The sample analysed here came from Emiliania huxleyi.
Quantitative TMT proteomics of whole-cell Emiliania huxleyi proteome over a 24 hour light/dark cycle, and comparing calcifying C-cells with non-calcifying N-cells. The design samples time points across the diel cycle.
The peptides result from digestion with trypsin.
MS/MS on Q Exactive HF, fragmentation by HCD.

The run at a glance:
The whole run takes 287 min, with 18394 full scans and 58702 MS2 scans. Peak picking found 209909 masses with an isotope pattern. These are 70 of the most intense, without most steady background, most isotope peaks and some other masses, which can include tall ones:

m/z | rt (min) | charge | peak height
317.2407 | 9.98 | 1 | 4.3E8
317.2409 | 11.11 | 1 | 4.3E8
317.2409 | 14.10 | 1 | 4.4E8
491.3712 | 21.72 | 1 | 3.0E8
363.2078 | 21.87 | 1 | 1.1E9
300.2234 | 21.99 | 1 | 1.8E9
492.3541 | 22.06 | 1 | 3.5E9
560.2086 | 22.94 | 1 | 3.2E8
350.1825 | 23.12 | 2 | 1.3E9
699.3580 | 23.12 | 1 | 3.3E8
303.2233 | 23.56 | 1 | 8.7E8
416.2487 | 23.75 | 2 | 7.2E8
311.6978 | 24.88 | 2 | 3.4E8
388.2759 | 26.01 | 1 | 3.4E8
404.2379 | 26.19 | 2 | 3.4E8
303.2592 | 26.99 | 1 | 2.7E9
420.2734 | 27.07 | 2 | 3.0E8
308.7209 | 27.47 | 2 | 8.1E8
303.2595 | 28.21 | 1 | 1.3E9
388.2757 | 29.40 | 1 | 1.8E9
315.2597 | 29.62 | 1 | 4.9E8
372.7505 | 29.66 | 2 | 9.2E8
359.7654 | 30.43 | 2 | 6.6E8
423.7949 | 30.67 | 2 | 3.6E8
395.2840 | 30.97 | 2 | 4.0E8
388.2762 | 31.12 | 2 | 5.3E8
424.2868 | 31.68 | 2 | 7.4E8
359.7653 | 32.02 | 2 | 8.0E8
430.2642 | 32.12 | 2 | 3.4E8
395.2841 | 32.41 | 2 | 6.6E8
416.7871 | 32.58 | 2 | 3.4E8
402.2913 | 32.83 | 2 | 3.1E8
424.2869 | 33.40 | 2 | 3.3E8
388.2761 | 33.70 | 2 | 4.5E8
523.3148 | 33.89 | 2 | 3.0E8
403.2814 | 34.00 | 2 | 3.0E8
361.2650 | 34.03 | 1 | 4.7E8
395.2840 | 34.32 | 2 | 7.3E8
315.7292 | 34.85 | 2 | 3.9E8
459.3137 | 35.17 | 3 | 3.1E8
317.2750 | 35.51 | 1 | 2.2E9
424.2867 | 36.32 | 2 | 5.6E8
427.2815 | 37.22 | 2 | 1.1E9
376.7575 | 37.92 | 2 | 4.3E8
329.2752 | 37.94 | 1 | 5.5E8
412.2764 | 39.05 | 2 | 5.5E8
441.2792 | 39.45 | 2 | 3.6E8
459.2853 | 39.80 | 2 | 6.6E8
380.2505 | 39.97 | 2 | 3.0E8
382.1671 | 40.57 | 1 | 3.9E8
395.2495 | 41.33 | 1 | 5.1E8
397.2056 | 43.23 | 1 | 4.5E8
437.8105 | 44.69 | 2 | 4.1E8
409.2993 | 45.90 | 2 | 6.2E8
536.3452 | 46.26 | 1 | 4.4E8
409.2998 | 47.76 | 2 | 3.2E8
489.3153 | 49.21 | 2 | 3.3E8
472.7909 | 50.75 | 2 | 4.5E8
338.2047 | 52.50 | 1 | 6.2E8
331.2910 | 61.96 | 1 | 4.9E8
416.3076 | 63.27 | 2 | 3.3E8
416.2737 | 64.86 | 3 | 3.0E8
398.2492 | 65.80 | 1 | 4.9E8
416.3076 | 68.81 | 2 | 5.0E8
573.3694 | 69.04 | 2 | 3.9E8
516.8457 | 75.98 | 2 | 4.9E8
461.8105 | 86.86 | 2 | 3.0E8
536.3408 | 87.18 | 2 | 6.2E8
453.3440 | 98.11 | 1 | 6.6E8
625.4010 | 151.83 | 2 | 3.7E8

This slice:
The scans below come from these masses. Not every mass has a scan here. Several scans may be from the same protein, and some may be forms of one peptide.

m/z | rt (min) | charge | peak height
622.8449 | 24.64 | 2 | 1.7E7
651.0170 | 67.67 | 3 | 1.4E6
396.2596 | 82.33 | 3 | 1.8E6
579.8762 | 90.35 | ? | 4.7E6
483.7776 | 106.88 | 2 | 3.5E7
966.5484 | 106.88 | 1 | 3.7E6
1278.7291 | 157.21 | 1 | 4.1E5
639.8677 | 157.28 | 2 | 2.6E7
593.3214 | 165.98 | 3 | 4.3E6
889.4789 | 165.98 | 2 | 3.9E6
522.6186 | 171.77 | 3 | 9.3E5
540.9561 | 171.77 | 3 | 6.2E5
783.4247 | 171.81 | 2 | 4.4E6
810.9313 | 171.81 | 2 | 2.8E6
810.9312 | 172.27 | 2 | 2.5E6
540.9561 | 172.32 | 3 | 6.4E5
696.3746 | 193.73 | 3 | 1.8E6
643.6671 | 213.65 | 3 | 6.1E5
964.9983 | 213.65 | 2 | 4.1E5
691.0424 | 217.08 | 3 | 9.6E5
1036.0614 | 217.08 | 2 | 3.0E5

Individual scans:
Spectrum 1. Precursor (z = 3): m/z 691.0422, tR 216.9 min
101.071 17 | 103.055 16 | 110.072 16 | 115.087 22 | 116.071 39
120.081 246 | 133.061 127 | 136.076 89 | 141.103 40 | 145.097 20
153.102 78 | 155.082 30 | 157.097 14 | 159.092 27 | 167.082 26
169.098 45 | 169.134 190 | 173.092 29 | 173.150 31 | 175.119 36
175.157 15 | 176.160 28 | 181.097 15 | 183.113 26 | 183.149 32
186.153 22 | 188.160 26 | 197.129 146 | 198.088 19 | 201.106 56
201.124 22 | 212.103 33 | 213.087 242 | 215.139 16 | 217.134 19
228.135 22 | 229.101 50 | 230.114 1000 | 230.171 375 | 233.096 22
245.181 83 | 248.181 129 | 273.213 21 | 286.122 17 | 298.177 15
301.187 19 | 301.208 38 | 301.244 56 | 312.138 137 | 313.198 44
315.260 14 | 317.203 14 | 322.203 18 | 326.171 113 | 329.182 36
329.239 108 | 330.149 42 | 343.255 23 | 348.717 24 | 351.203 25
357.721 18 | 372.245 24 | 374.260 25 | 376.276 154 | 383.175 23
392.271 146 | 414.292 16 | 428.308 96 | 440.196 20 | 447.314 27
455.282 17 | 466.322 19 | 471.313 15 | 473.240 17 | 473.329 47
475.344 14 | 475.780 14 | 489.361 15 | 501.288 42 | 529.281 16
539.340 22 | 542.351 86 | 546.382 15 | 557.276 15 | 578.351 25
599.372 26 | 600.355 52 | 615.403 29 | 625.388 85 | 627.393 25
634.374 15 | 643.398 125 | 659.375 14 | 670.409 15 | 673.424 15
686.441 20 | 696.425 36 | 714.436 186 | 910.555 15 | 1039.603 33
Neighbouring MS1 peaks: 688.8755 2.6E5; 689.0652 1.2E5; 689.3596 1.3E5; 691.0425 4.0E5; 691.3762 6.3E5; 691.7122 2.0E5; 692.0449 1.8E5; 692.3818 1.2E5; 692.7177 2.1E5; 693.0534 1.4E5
Annotated peaks: {"230.114": "y2", "230.171": "cleaved tag", "120.081": "immonium F", "213.087": "y2-NH3", "169.134": "internal-PV-CO", "714.436": "b5", "197.129": "internal-PV", "312.138": "internal-PMT-H2O", "133.061": "y1", "643.398": "b4", "326.171": "internal-PVE", "329.239": "b1", "428.308": "b2", "542.351": "b3", "625.388": "b4-H2O", "201.106": "internal-PM-CO", "301.244": "a1", "229.101": "internal-PM", "169.098": "internal-AP", "330.149": "internal-PMT", "141.103": "internal-AP-CO", "696.425": "b5-H2O", "329.182": "y3", "1039.603": "b8", "212.103": "y2-H2O", "155.082": "internal-TA-H2O", "615.403": "a4", "173.092": "internal-TA", "228.135": "internal-AGV", "233.096": "internal-MT", "686.441": "a5", "145.097": "internal-TA-CO", "473.240": "internal-PVEF", "557.276": "internal-PMTAGV", "910.555": "b7", "157.097": "internal-GV"}
Likeliest peptide: [TMT6plex]-VVNTAPVEFPMTAGVVPN
How sure: 0.99

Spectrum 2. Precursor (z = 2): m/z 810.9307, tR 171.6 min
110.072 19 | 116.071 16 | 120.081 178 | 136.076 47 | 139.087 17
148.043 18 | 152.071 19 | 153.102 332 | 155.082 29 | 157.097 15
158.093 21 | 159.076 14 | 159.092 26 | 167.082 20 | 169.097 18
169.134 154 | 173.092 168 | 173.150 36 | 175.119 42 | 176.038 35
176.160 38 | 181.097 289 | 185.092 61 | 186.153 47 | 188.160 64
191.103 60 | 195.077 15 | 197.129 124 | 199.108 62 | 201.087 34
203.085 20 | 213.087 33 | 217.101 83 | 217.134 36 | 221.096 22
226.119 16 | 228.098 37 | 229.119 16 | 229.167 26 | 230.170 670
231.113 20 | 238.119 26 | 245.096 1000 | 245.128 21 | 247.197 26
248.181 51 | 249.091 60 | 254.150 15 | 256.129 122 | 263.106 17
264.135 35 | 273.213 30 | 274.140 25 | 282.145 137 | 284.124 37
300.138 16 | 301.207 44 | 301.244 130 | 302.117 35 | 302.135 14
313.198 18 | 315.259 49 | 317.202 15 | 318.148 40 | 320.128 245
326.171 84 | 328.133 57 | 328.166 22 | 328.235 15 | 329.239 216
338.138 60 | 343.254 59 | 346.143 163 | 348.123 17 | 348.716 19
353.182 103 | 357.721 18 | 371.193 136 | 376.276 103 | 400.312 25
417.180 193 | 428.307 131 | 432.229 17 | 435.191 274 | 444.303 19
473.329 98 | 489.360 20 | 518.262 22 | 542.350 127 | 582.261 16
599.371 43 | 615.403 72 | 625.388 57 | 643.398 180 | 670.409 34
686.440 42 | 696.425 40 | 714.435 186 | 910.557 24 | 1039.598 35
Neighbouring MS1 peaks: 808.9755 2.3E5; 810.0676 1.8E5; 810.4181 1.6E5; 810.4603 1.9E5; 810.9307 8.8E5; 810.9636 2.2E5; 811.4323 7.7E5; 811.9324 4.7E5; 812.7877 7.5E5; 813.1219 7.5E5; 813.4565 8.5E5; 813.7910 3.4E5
Compared with scan 1, the neutral mass is about 450.26 Da lighter. The peaks in common include that scan's b1, b2, b3, b4, b5, b7 and b8.
Annotated peaks: {"230.170": "cleaved tag", "435.191": "y4", "320.128": "y3-H2O", "329.239": "b1", "417.180": "y4-H2O", "714.435": "b5", "643.398": "b4", "120.081": "immonium F", "173.092": "y2-H2O", "346.143": "internal-PM[Oxidation]T", "371.193": "y4-CH4SO", "428.307": "b2", "301.244": "a1", "542.350": "b3", "326.171": "internal-PVE", "615.403": "a4", "338.138": "y3", "191.103": "y2", "328.133": "internal-PM[Oxidation]T-H2O", "625.388": "b4-H2O", "686.440": "a5", "696.425": "b5-H2O", "1039.598": "b8", "274.140": "y3-CH4SO", "400.312": "a2", "910.557": "b7", "518.262": "y5-CH4SO", "582.261": "y5"}
Likeliest peptide: [TMT6plex]-VVNTAPVEFPM[Oxidation]TA
How sure: 0.99

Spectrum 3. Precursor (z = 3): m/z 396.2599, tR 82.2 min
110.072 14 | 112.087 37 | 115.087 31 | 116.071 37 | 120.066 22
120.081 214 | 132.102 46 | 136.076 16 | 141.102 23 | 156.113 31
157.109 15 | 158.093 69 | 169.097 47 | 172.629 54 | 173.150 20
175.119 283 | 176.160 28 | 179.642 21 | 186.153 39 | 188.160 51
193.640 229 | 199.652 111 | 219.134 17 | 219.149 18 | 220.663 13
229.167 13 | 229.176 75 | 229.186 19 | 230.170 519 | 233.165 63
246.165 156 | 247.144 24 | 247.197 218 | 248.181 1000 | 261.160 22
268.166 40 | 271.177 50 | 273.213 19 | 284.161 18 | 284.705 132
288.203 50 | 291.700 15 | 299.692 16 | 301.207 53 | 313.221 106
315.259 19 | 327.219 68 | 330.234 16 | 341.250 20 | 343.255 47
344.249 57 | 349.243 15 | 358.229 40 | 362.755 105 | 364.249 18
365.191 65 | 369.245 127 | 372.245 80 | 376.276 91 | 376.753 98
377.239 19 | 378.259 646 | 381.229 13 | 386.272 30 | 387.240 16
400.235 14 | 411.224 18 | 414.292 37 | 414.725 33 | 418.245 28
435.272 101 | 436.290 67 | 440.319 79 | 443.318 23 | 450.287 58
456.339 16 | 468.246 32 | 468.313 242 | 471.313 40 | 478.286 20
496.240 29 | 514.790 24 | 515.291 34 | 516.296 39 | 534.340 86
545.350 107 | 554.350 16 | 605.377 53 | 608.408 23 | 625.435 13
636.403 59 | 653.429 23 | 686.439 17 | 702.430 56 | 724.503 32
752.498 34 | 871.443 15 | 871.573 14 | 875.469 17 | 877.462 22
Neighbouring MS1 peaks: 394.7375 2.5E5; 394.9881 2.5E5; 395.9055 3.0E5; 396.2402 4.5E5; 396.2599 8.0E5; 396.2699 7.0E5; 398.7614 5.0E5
Annotated peaks: {"230.170": "cleaved tag", "175.119": "y1", "468.313": "b2-NH3", "193.640": "b1²⁺", "120.081": "immonium F", "435.272": "y3", "376.753": "b5²⁺", "534.340": "y4", "158.093": "y1-NH3", "327.219": "b4²⁺", "636.403": "b4-NH3", "450.287": "b6²⁺", "702.430": "y6", "605.377": "y5", "288.203": "y2", "271.177": "y2-NH3", "268.166": "internal-VPA", "112.087": "immonium R-NH3", "752.498": "b5", "724.503": "a5", "386.272": "b1", "418.245": "y3-NH3", "653.429": "b4", "157.109": "y1-H2O", "291.700": "b3²⁺", "625.435": "a4"}
Likeliest peptide: [TMT6plex]-RVPAVFIR
How sure: 0.99

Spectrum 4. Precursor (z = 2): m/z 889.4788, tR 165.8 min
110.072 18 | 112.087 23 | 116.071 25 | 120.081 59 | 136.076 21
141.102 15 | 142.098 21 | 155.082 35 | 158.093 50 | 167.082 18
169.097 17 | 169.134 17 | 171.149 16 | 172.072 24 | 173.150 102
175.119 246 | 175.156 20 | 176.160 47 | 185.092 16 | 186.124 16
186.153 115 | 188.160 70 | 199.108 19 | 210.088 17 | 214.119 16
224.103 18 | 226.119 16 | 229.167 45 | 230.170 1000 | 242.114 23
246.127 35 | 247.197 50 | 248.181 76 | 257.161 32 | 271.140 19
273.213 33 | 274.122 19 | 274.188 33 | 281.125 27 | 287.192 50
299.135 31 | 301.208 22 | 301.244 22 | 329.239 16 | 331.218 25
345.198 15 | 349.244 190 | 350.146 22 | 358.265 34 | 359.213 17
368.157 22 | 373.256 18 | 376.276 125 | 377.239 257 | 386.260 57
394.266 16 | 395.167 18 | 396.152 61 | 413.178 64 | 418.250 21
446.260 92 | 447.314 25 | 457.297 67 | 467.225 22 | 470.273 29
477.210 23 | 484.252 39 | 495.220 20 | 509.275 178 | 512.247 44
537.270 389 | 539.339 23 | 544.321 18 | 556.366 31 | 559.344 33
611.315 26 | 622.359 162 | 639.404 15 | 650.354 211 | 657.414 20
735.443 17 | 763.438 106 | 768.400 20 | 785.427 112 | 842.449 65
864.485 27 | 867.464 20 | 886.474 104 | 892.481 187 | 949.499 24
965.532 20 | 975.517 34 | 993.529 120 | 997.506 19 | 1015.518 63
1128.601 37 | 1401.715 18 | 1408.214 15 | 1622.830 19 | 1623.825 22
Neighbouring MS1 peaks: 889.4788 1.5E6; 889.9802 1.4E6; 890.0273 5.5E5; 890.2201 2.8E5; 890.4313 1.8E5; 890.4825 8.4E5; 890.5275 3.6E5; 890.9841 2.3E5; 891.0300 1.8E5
Annotated peaks: {"230.170": "cleaved tag", "537.270": "b2", "377.239": "b1", "175.119": "y1", "650.354": "b3", "349.244": "a1", "892.481": "b5", "509.275": "a2", "622.359": "a3", "993.529": "b6", "785.427": "y8", "763.438": "b4", "886.474": "y9", "413.178": "internal-PGSGN", "1015.518": "y10", "120.081": "immonium F", "158.093": "y1-NH3", "512.247": "internal-PGSGNV", "1128.601": "y11", "246.127": "internal-C[Carbamidomethyl]I-CO", "155.082": "internal-PG", "975.517": "b6-H2O", "274.188": "y2", "257.161": "y2-NH3", "299.135": "internal-PGSG", "470.273": "y4-NH3", "864.485": "a5", "172.072": "internal-GN", "112.087": "immonium R-NH3", "242.114": "internal-PGS", "965.532": "a6", "768.400": "y8-NH3", "997.506": "y10-H2O", "271.140": "internal-GNV", "274.122": "internal-C[Carbamidomethyl]I", "199.108": "internal-TP", "1401.715": "y13", "544.321": "y5", "224.103": "internal-PGS-H2O", "373.256": "y3", "735.443": "a4", "214.119": "internal-NV", "186.124": "internal-NV-CO"}
Likeliest peptide: [TMT6plex]-FC[Carbamidomethyl]ILETPGSGNVVR
How sure: 0.99

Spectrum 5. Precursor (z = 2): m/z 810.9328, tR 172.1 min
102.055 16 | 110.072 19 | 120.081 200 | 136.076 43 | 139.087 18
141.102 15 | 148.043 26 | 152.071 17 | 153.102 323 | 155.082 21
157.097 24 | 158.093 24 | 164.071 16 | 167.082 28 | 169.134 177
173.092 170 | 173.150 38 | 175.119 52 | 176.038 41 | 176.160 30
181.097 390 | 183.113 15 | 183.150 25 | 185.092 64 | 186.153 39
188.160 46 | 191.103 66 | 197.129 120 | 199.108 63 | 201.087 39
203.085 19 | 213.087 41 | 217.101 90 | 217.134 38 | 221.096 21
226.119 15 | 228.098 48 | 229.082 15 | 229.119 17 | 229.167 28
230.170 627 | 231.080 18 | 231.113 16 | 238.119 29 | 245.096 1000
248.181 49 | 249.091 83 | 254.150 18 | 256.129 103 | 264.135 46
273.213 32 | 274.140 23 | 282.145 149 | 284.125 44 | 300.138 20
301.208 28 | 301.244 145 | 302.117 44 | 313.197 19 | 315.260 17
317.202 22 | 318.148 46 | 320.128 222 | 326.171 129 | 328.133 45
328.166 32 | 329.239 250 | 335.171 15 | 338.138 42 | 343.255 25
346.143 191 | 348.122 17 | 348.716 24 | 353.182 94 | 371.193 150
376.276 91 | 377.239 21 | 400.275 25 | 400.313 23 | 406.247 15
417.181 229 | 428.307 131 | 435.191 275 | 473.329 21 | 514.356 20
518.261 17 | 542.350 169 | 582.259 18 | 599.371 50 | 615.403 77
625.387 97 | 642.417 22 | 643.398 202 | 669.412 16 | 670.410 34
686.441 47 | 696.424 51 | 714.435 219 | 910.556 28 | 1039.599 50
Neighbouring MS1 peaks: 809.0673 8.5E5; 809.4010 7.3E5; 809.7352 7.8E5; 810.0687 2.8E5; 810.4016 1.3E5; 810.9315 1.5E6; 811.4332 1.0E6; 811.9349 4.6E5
Same precursor as scan 2. Shared peaks include that scan's b4, b5, b7, b8, y2, y3, y4 and y5.
Annotated peaks: {"230.170": "cleaved tag", "435.191": "y4", "329.239": "b1", "417.181": "y4-H2O", "320.128": "y3-H2O", "714.435": "b5", "643.398": "b4", "120.081": "immonium F", "346.143": "internal-PM[Oxidation]T", "173.092": "y2-H2O", "542.350": "b3", "371.193": "y4-CH4SO", "301.244": "a1", "428.307": "b2", "326.171": "internal-PVE", "625.387": "b4-H2O", "615.403": "a4", "191.103": "y2", "696.424": "b5-H2O", "1039.599": "b8", "686.441": "a5", "328.133": "internal-PM[Oxidation]T-H2O", "338.138": "y3", "910.556": "b7", "274.140": "y3-CH4SO", "400.313": "a2", "514.356": "a3", "582.259": "y5", "518.261": "y5-CH4SO", "102.055": "immonium E"}
Likeliest peptide: [TMT6plex]-VVNTAPVEFPM[Oxidation]TA
How sure: 0.99

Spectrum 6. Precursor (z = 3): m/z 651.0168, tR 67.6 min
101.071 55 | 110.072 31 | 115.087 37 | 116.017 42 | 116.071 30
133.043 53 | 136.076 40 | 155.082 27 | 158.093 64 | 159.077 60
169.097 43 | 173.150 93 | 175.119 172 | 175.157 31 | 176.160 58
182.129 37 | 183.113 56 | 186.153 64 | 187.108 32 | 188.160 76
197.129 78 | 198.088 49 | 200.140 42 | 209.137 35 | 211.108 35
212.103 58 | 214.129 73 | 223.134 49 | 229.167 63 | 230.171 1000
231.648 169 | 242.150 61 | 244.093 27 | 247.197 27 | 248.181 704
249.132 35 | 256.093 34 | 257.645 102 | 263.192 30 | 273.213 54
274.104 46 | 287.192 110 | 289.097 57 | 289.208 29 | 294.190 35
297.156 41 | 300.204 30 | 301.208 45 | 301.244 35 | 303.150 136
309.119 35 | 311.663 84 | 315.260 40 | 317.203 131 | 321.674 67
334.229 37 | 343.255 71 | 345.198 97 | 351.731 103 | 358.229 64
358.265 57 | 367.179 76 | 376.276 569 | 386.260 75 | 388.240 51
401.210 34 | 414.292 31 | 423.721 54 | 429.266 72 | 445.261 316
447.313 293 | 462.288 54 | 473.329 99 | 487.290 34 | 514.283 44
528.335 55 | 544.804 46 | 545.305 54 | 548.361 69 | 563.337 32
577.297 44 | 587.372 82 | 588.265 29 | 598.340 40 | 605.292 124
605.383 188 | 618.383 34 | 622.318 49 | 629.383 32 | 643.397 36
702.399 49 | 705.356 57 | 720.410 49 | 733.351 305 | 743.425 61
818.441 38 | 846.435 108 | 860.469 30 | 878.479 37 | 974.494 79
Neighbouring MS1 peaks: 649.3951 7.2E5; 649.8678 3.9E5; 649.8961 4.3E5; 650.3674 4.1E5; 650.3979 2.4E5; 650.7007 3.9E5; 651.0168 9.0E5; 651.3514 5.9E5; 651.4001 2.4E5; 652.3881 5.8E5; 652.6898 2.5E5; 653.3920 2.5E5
Annotated peaks: {"230.171": "cleaved tag", "376.276": "y1", "445.261": "b2", "733.351": "b4", "447.313": "y2", "605.383": "y4", "317.203": "b1", "605.292": "b3", "846.435": "b5", "587.372": "y4-H2O", "974.494": "b6", "548.361": "y3", "705.356": "a4", "358.265": "y1-H2O", "101.071": "immonium Q", "133.043": "immonium C(cam)", "720.410": "y5", "702.399": "y5-H2O", "274.104": "internal-SAD", "577.297": "a3", "818.441": "a5", "878.479": "y7", "294.190": "y4-H2O²⁺", "256.093": "internal-SAD-H2O", "860.469": "y7-H2O", "289.208": "a1", "588.265": "b3-NH3", "244.093": "internal-ADG"}
Likeliest peptide: [TMT6plex]-SQC[Carbamidomethyl]QIQVSADGTAK[TMT6plex]
How sure: 0.99

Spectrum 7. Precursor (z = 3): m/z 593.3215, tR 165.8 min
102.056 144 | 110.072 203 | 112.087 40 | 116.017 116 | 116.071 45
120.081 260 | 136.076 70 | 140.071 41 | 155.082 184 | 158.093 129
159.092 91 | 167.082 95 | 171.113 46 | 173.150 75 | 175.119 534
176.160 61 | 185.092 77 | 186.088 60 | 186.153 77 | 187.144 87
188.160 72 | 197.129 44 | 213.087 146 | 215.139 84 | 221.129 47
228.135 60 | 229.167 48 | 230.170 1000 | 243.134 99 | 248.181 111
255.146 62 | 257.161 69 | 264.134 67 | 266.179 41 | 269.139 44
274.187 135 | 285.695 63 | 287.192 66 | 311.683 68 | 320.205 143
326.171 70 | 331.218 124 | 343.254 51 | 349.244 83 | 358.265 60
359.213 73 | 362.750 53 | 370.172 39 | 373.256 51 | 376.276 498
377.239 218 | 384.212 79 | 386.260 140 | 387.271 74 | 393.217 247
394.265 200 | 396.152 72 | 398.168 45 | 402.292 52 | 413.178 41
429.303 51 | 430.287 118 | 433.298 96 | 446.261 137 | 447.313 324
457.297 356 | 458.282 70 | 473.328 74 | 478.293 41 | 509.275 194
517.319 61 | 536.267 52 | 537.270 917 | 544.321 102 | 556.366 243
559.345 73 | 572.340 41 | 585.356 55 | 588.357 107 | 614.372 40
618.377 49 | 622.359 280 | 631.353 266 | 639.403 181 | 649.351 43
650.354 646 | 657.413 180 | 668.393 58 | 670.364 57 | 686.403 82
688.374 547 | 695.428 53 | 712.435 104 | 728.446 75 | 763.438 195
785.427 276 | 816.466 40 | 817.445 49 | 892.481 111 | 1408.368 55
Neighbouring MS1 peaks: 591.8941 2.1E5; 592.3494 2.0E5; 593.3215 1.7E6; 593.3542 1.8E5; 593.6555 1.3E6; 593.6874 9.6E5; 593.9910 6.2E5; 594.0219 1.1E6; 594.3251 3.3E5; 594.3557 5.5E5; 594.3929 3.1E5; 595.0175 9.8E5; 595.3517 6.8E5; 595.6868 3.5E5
Same neutral mass as scan 4, at another charge and at about the same time. Shared peaks include scan 4's b3, b4, b5, y1, y2, y3, y5 and y8.
Annotated peaks: {"230.170": "cleaved tag", "537.270": "b2", "650.354": "b3", "688.374": "y7", "175.119": "y1", "622.359": "a3", "785.427": "y8", "631.353": "y6", "120.081": "immonium F", "393.217": "y8²⁺", "377.239": "b1", "763.438": "b4", "509.275": "a2", "102.056": "immonium E", "274.187": "y2", "158.093": "y1-NH3", "892.481": "b5", "544.321": "y5", "349.244": "a1", "384.212": "y8-H2O²⁺", "257.161": "y2-NH3", "670.364": "y7-H2O", "373.256": "y3", "413.178": "internal-PGSGN", "112.087": "immonium R-NH3"}
Likeliest peptide: [TMT6plex]-FC[Carbamidomethyl]ILETPGSGNVVR
How sure: 0.99

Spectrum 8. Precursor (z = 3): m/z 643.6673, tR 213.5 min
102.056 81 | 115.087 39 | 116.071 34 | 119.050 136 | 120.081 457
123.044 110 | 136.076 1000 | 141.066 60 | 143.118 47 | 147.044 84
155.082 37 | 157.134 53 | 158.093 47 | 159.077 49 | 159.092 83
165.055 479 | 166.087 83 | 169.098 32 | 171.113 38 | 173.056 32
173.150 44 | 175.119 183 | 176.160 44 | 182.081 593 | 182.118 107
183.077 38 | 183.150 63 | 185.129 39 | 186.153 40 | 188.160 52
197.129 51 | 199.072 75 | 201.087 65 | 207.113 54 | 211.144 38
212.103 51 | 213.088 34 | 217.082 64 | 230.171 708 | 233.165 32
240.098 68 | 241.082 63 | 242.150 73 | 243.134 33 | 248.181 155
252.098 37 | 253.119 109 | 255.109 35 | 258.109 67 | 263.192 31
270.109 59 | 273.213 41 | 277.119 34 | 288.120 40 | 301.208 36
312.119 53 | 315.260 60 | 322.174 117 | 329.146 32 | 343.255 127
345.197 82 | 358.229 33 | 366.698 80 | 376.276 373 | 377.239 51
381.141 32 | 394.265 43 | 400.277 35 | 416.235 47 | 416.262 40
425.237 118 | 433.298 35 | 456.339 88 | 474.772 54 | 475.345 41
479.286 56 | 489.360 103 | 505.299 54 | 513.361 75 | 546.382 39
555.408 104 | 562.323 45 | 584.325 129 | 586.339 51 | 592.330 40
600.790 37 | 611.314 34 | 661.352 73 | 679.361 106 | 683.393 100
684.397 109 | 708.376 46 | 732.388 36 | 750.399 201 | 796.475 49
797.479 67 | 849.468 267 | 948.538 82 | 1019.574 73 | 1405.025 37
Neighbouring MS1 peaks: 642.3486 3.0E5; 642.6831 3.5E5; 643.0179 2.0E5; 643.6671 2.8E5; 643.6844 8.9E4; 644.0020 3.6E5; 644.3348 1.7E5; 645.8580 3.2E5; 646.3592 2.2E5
Annotated peaks: {"136.076": "immonium Y", "230.171": "cleaved tag", "182.081": "y1", "120.081": "immonium F", "849.468": "b6", "750.399": "b5", "253.119": "y2", "679.361": "b4", "948.538": "b7", "102.056": "immonium E", "661.352": "b4-H2O", "1019.574": "b8", "270.109": "internal-EAS-H2O", "505.299": "b2", "377.239": "b1", "592.330": "b3", "288.120": "internal-EAS", "732.388": "b5-H2O", "329.146": "internal-QEA"}
Likeliest peptide: [TMT6plex]-FQSSAVVALQEASEAY
How sure: 0.99

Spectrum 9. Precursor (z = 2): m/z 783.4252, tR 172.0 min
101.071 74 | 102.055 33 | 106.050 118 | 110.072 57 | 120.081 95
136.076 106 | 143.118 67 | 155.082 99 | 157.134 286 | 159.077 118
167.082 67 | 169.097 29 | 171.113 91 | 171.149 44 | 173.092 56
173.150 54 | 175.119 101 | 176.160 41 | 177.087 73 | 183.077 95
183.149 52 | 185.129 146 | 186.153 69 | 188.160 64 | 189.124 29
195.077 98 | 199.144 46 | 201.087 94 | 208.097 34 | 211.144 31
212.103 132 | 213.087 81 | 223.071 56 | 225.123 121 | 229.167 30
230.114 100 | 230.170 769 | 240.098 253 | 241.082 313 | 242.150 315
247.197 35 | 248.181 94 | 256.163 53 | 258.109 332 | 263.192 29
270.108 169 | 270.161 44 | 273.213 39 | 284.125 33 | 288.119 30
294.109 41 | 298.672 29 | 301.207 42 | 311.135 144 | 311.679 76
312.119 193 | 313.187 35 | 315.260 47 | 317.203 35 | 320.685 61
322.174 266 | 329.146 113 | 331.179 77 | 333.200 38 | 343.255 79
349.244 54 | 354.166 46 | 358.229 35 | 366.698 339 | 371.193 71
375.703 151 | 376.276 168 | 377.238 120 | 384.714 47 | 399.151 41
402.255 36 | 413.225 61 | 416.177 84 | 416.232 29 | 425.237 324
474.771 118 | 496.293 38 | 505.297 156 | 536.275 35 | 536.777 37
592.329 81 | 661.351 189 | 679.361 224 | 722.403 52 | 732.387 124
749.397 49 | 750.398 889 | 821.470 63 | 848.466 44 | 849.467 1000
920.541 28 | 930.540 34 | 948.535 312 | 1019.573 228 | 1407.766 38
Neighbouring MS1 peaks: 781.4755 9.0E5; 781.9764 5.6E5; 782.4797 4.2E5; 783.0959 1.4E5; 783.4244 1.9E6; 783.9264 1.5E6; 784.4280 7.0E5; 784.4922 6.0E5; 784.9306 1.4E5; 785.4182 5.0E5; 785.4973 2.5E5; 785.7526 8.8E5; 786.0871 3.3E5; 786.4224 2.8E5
Compared with scan 8, the neutral mass is about 363.14 Da lighter. Shared peaks include scan 8's b1, b2, b3, b4, b5, b6, b7 and b8.
Annotated peaks: {"849.467": "b6", "750.398": "b5", "230.170": "cleaved tag", "948.535": "b7", "1019.573": "b8", "679.361": "b4", "661.351": "b4-H2O", "505.297": "b2", "311.135": "internal-QEA-H2O", "732.387": "b5-H2O", "377.238": "b1", "106.050": "y1", "159.077": "y2-H2O", "329.146": "internal-QEA", "120.081": "immonium F", "416.177": "y4-H2O", "592.329": "b3", "101.071": "immonium Q", "177.087": "y2", "371.193": "internal-LQE", "821.470": "a6", "349.244": "a1", "722.403": "a5", "313.187": "internal-ALQ", "102.055": "immonium E", "288.119": "y3-H2O", "920.541": "a7"}
Likeliest peptide: [TMT6plex]-FQSSAVVALQEAS
How sure: 0.99

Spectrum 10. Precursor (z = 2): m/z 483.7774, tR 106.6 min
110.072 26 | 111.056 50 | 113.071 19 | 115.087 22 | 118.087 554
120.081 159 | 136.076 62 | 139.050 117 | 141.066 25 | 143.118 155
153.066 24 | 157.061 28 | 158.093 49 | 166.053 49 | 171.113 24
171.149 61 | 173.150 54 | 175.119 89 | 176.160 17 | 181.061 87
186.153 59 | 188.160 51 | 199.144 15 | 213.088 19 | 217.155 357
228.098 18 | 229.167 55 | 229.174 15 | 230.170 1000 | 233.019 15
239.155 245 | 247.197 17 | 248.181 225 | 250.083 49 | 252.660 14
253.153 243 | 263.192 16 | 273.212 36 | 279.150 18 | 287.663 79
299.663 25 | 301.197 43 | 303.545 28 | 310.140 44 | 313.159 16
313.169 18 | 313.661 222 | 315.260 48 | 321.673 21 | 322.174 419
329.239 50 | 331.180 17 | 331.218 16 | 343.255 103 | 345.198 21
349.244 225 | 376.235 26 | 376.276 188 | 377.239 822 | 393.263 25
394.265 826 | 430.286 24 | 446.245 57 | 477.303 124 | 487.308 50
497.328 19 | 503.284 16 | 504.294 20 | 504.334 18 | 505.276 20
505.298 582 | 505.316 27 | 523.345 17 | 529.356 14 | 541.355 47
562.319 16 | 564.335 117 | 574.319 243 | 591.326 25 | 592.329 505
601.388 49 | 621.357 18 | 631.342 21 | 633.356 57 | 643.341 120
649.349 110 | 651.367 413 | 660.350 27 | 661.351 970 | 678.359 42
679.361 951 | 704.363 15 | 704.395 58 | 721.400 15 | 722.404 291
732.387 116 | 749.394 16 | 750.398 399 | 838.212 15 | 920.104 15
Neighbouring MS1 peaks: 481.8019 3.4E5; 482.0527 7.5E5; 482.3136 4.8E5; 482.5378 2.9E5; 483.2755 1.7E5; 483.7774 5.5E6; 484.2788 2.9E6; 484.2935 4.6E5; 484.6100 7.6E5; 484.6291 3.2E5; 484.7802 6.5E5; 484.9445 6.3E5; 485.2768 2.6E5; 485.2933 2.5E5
Against scan 9, this peptide measures about 599.30 Da lighter. Recurring here: scan 9's b1, b2, b3, b4 and b5.
Annotated peaks: {"230.170": "cleaved tag", "661.351": "b4-H2O", "679.361": "b4", "377.239": "b1", "505.298": "b2", "118.087": "y1", "592.329": "b3", "651.367": "a4", "750.398": "b5", "217.155": "y2", "722.404": "a5", "574.319": "b3-H2O", "349.244": "a1", "120.081": "immonium F", "143.118": "internal-AV-CO", "477.303": "a2", "564.335": "a3", "732.387": "b5-H2O", "171.113": "internal-AV", "199.144": "y2-H2O"}
Likeliest peptide: [TMT6plex]-FQSSAVV
How sure: 0.98

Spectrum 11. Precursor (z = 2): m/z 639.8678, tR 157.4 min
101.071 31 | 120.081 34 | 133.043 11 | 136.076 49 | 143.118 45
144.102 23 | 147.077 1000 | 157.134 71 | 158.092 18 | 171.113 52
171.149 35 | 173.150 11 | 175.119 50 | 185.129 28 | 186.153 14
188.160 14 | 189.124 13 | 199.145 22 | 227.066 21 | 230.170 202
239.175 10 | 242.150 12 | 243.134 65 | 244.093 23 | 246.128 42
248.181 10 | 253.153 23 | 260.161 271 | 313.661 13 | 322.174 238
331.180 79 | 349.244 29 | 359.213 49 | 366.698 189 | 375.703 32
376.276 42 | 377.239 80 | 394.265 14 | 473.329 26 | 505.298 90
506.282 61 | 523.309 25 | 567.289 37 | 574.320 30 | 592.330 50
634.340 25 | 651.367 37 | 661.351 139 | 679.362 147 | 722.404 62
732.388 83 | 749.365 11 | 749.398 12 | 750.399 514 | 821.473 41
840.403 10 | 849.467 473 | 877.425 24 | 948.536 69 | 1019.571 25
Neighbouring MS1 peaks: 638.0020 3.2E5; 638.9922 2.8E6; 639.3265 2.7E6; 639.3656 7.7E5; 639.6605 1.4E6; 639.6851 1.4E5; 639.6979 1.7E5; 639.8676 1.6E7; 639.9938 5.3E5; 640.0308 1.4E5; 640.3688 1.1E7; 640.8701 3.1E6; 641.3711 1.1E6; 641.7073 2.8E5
Compared with scan 9, the neutral mass is about 287.11 Da lighter. Recurring here: that scan's b1, b2, b3, b4, b5, b6, b7 and b8.
Annotated peaks: {"147.077": "y1", "750.399": "b5", "849.467": "b6", "260.161": "y2", "230.170": "cleaved tag", "679.362": "b4", "661.351": "b4-H2O", "505.298": "b2", "732.388": "b5-H2O", "377.239": "b1", "157.134": "internal-AL-CO", "948.536": "b7", "243.134": "y2-NH3", "722.404": "a5", "171.113": "internal-AV", "592.330": "b3", "143.118": "internal-AV-CO", "821.473": "a6", "651.367": "a4", "171.149": "internal-VV-CO", "120.081": "immonium F", "101.071": "immonium Q", "574.320": "b3-H2O", "349.244": "a1", "185.129": "internal-AL", "1019.571": "b8", "199.145": "internal-VV", "242.150": "y2-H2O"}
Likeliest peptide: [TMT6plex]-FQSSAVVALQ
How sure: 0.99

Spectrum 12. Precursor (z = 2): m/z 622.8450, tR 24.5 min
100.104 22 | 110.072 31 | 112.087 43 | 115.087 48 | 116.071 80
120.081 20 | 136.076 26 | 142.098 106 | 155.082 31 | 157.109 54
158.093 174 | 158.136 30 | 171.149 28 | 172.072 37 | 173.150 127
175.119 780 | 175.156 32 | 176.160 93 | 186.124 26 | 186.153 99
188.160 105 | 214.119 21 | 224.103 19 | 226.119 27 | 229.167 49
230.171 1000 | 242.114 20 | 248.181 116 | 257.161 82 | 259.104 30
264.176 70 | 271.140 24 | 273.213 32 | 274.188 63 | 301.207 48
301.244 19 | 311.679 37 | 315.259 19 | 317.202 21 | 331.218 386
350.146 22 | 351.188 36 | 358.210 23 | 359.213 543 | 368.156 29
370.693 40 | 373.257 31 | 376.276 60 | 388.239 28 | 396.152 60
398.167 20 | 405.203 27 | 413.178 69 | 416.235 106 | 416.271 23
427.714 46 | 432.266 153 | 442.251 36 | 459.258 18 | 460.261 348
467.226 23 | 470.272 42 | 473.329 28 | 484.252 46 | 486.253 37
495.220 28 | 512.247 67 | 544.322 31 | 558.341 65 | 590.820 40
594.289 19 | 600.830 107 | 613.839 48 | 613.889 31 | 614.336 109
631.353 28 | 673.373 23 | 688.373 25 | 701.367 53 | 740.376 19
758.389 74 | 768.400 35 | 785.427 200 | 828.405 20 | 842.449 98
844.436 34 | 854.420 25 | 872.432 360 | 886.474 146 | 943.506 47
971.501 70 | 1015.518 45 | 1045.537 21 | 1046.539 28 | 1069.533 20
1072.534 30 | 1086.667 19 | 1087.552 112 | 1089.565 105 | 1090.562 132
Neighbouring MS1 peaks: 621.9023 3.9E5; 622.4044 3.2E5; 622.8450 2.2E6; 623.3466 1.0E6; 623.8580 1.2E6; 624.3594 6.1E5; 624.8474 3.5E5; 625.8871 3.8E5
Compared with scan 7, the neutral mass is about 533.27 Da lighter. Recurring here: scan 7's y1, y2, y3, y5, y6, y7 and y8. Moved by the same mass: scan 7's b5 to 359.213 (b1 here).
Annotated peaks: {"230.171": "cleaved tag", "175.119": "y1", "359.213": "b1", "331.218": "a1", "872.432": "b7", "460.261": "b2", "785.427": "y8", "158.093": "y1-NH3", "432.266": "a2", "886.474": "y9", "614.336": "b4", "257.161": "y2-NH3", "758.389": "b6", "971.501": "b8", "413.178": "internal-PGSGN", "512.247": "internal-PGSGNV", "274.188": "y2", "157.109": "y1-H2O", "701.367": "b5", "613.839": "parent-H2O²⁺", "943.506": "a8", "112.087": "immonium R-NH3", "470.272": "y4-NH3", "172.072": "internal-GN", "442.251": "b2-H2O", "768.400": "y8-NH3", "844.436": "a7", "373.257": "y3", "155.082": "internal-PG", "544.322": "y5", "259.104": "internal-SGN", "631.353": "y6", "186.124": "internal-NV-CO", "688.373": "y7", "854.420": "b7-H2O", "271.140": "internal-GNV", "673.373": "a5", "214.119": "internal-NV", "242.114": "internal-PGS", "740.376": "b6-H2O", "224.103": "internal-PGS-H2O"}
Likeliest peptide: [TMT6plex]-ETPGSGNVVR
How sure: 0.99

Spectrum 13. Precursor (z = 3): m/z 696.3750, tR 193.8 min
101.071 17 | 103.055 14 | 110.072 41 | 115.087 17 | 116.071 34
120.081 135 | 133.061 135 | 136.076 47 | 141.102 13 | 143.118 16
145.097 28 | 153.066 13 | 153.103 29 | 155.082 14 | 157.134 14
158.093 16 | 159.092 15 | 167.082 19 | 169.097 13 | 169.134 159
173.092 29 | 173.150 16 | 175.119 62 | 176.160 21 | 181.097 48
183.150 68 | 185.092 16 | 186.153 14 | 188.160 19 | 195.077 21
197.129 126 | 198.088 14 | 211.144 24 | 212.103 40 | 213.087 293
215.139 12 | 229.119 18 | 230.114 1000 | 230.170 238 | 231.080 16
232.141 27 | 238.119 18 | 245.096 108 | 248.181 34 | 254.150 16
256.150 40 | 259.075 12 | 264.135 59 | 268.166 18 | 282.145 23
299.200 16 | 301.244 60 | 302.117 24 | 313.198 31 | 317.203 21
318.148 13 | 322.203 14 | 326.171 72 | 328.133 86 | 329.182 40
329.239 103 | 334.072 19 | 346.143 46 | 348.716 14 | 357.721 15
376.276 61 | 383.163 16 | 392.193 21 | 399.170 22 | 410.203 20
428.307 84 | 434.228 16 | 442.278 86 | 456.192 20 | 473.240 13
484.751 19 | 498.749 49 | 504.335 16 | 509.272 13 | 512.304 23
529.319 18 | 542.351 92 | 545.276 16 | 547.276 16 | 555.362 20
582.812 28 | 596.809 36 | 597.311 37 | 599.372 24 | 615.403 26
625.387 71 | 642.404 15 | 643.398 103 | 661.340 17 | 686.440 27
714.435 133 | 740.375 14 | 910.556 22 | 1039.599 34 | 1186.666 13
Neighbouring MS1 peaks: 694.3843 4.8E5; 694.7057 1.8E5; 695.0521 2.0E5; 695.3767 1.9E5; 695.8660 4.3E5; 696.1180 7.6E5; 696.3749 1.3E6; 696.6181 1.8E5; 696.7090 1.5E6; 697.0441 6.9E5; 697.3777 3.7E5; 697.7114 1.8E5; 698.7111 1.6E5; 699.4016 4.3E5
Relative to scan 1, the neutral mass is about 16.00 Da heavier. Recurring here: scan 1's b3, b4, b5, b7, b8, y1, y2 and y3.
Annotated peaks: {"230.114": "y2", "213.087": "y2-NH3", "230.170": "cleaved tag", "169.134": "internal-PV-CO", "133.061": "y1", "120.081": "immonium F", "714.435": "b5", "197.129": "internal-PV", "245.096": "internal-PM[Oxidation]", "643.398": "b4", "329.239": "b1", "542.351": "b3", "328.133": "internal-PM[Oxidation]T-H2O", "428.307": "b2", "326.171": "internal-PVE", "625.387": "b4-H2O", "301.244": "a1", "346.143": "internal-PM[Oxidation]T", "329.182": "y3", "212.103": "y2-H2O", "1039.599": "b8", "173.092": "internal-TA", "145.097": "internal-TA-CO", "686.440": "a5", "615.403": "a4", "910.556": "b7", "229.119": "internal-VE", "268.166": "internal-APV", "155.082": "internal-TA-H2O", "169.097": "internal-AP", "1186.666": "b9", "473.240": "internal-PVEF", "141.102": "internal-AP-CO"}
Likeliest peptide: [TMT6plex]-VVNTAPVEFPM[Oxidation]TAGVVPN
How sure: 0.98

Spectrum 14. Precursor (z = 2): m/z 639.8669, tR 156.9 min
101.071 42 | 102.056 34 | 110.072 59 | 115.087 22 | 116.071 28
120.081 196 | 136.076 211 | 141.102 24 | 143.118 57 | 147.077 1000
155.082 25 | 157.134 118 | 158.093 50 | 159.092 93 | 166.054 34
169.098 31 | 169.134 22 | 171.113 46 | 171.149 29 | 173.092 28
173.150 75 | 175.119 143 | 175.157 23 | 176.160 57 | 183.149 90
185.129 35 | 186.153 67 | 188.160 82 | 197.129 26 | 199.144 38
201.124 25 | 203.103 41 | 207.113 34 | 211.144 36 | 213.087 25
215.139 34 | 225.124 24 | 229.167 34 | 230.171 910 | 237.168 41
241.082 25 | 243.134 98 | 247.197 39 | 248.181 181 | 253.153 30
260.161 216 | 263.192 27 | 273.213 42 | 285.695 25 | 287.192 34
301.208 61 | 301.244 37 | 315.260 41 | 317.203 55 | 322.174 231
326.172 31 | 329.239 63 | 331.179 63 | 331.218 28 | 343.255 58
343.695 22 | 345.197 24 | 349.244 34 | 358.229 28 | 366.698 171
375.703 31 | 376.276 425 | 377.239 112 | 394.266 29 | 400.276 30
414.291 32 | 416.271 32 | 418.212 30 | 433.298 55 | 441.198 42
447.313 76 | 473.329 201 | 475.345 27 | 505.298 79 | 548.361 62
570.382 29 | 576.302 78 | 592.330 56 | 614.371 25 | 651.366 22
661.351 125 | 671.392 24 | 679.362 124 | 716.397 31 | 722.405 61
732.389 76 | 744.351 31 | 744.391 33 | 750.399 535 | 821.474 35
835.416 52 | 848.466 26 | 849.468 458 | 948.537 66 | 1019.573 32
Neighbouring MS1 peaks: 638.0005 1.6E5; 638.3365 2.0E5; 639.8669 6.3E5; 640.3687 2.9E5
Same precursor as scan 11. Recurring here: that scan's b3, b4, b5, b6, b7, b8, y1 and y2.
Annotated peaks: {"147.077": "y1", "230.171": "cleaved tag", "750.399": "b5", "849.468": "b6", "260.161": "y2", "120.081": "immonium F", "661.351": "b4-H2O", "679.362": "b4", "377.239": "b1", "243.134": "y2-NH3", "505.298": "b2", "732.389": "b5-H2O", "948.537": "b7", "722.405": "a5", "592.330": "b3", "101.071": "immonium Q", "821.474": "a6", "349.244": "a1", "1019.573": "b8", "651.366": "a4"}
Likeliest peptide: [TMT6plex]-FQSSAVVALQ
How sure: 0.99

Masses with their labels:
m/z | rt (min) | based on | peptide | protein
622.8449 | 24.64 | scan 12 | [TMT6plex]-ETPGSGNVVR | Uncharacterized protein (R1F9Q5)
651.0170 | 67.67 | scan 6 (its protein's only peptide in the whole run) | [TMT6plex]-SQC[Carbamidomethyl]QIQVSADGTAK[TMT6plex] | WW domain-containing protein (A0A6T0H4I8) (rests on one peptide)
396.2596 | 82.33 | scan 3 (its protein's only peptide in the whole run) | [TMT6plex]-RVPAVFIR | glutaminase (R1FYR8) (rests on one peptide)
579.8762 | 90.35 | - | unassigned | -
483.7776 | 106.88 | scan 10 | [TMT6plex]-FQSSAVV | Prolyl 4-hydroxylase alpha subunit domain-containing protein (R1E8B1)
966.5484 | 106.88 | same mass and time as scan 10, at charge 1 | [TMT6plex]-FQSSAVV | Prolyl 4-hydroxylase alpha subunit domain-containing protein (R1E8B1)
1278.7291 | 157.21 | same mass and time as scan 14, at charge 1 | [TMT6plex]-FQSSAVVALQ | Prolyl 4-hydroxylase alpha subunit domain-containing protein (R1E8B1)
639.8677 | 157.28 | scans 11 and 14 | [TMT6plex]-FQSSAVVALQ | Prolyl 4-hydroxylase alpha subunit domain-containing protein (R1E8B1)
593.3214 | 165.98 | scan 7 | [TMT6plex]-FC[Carbamidomethyl]ILETPGSGNVVR | Uncharacterized protein (R1F9Q5)
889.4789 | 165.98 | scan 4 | [TMT6plex]-FC[Carbamidomethyl]ILETPGSGNVVR | Uncharacterized protein (R1F9Q5)
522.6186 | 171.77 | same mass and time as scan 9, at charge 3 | [TMT6plex]-FQSSAVVALQEAS | Prolyl 4-hydroxylase alpha subunit domain-containing protein (R1E8B1)
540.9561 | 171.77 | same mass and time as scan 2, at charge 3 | [TMT6plex]-VVNTAPVEFPM[Oxidation]TA | Uncharacterized protein (R1F9Q5)
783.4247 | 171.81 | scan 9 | [TMT6plex]-FQSSAVVALQEAS | Prolyl 4-hydroxylase alpha subunit domain-containing protein (R1E8B1)
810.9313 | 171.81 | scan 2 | [TMT6plex]-VVNTAPVEFPM[Oxidation]TA | Uncharacterized protein (R1F9Q5)
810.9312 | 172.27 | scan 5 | [TMT6plex]-VVNTAPVEFPM[Oxidation]TA | Uncharacterized protein (R1F9Q5)
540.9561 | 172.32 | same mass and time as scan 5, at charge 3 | [TMT6plex]-VVNTAPVEFPM[Oxidation]TA | Uncharacterized protein (R1F9Q5)
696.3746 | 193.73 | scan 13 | [TMT6plex]-VVNTAPVEFPM[Oxidation]TAGVVPN | Uncharacterized protein (R1F9Q5)
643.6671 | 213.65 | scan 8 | [TMT6plex]-FQSSAVVALQEASEAY | Prolyl 4-hydroxylase alpha subunit domain-containing protein (R1E8B1)
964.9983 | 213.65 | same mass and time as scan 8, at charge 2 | [TMT6plex]-FQSSAVVALQEASEAY | Prolyl 4-hydroxylase alpha subunit domain-containing protein (R1E8B1)
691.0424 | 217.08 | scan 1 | [TMT6plex]-VVNTAPVEFPMTAGVVPN | Uncharacterized protein (R1F9Q5)
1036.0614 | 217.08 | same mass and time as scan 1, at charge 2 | [TMT6plex]-VVNTAPVEFPMTAGVVPN | Uncharacterized protein (R1F9Q5)

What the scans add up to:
- Scans 1, 2, 4, 5, 7, 12 and 13: 4 peptides of Uncharacterized protein (EMIHUDRAFT_99428, R1F9Q5). These scans cover residues 224-255 of its 289 residues.
- Scans 8, 9, 10, 11 and 14: 4 peptides of Prolyl 4-hydroxylase alpha subunit domain-containing protein (EMIHUDRAFT_461181, R1E8B1). These scans cover residues 85-100 of its 412 residues.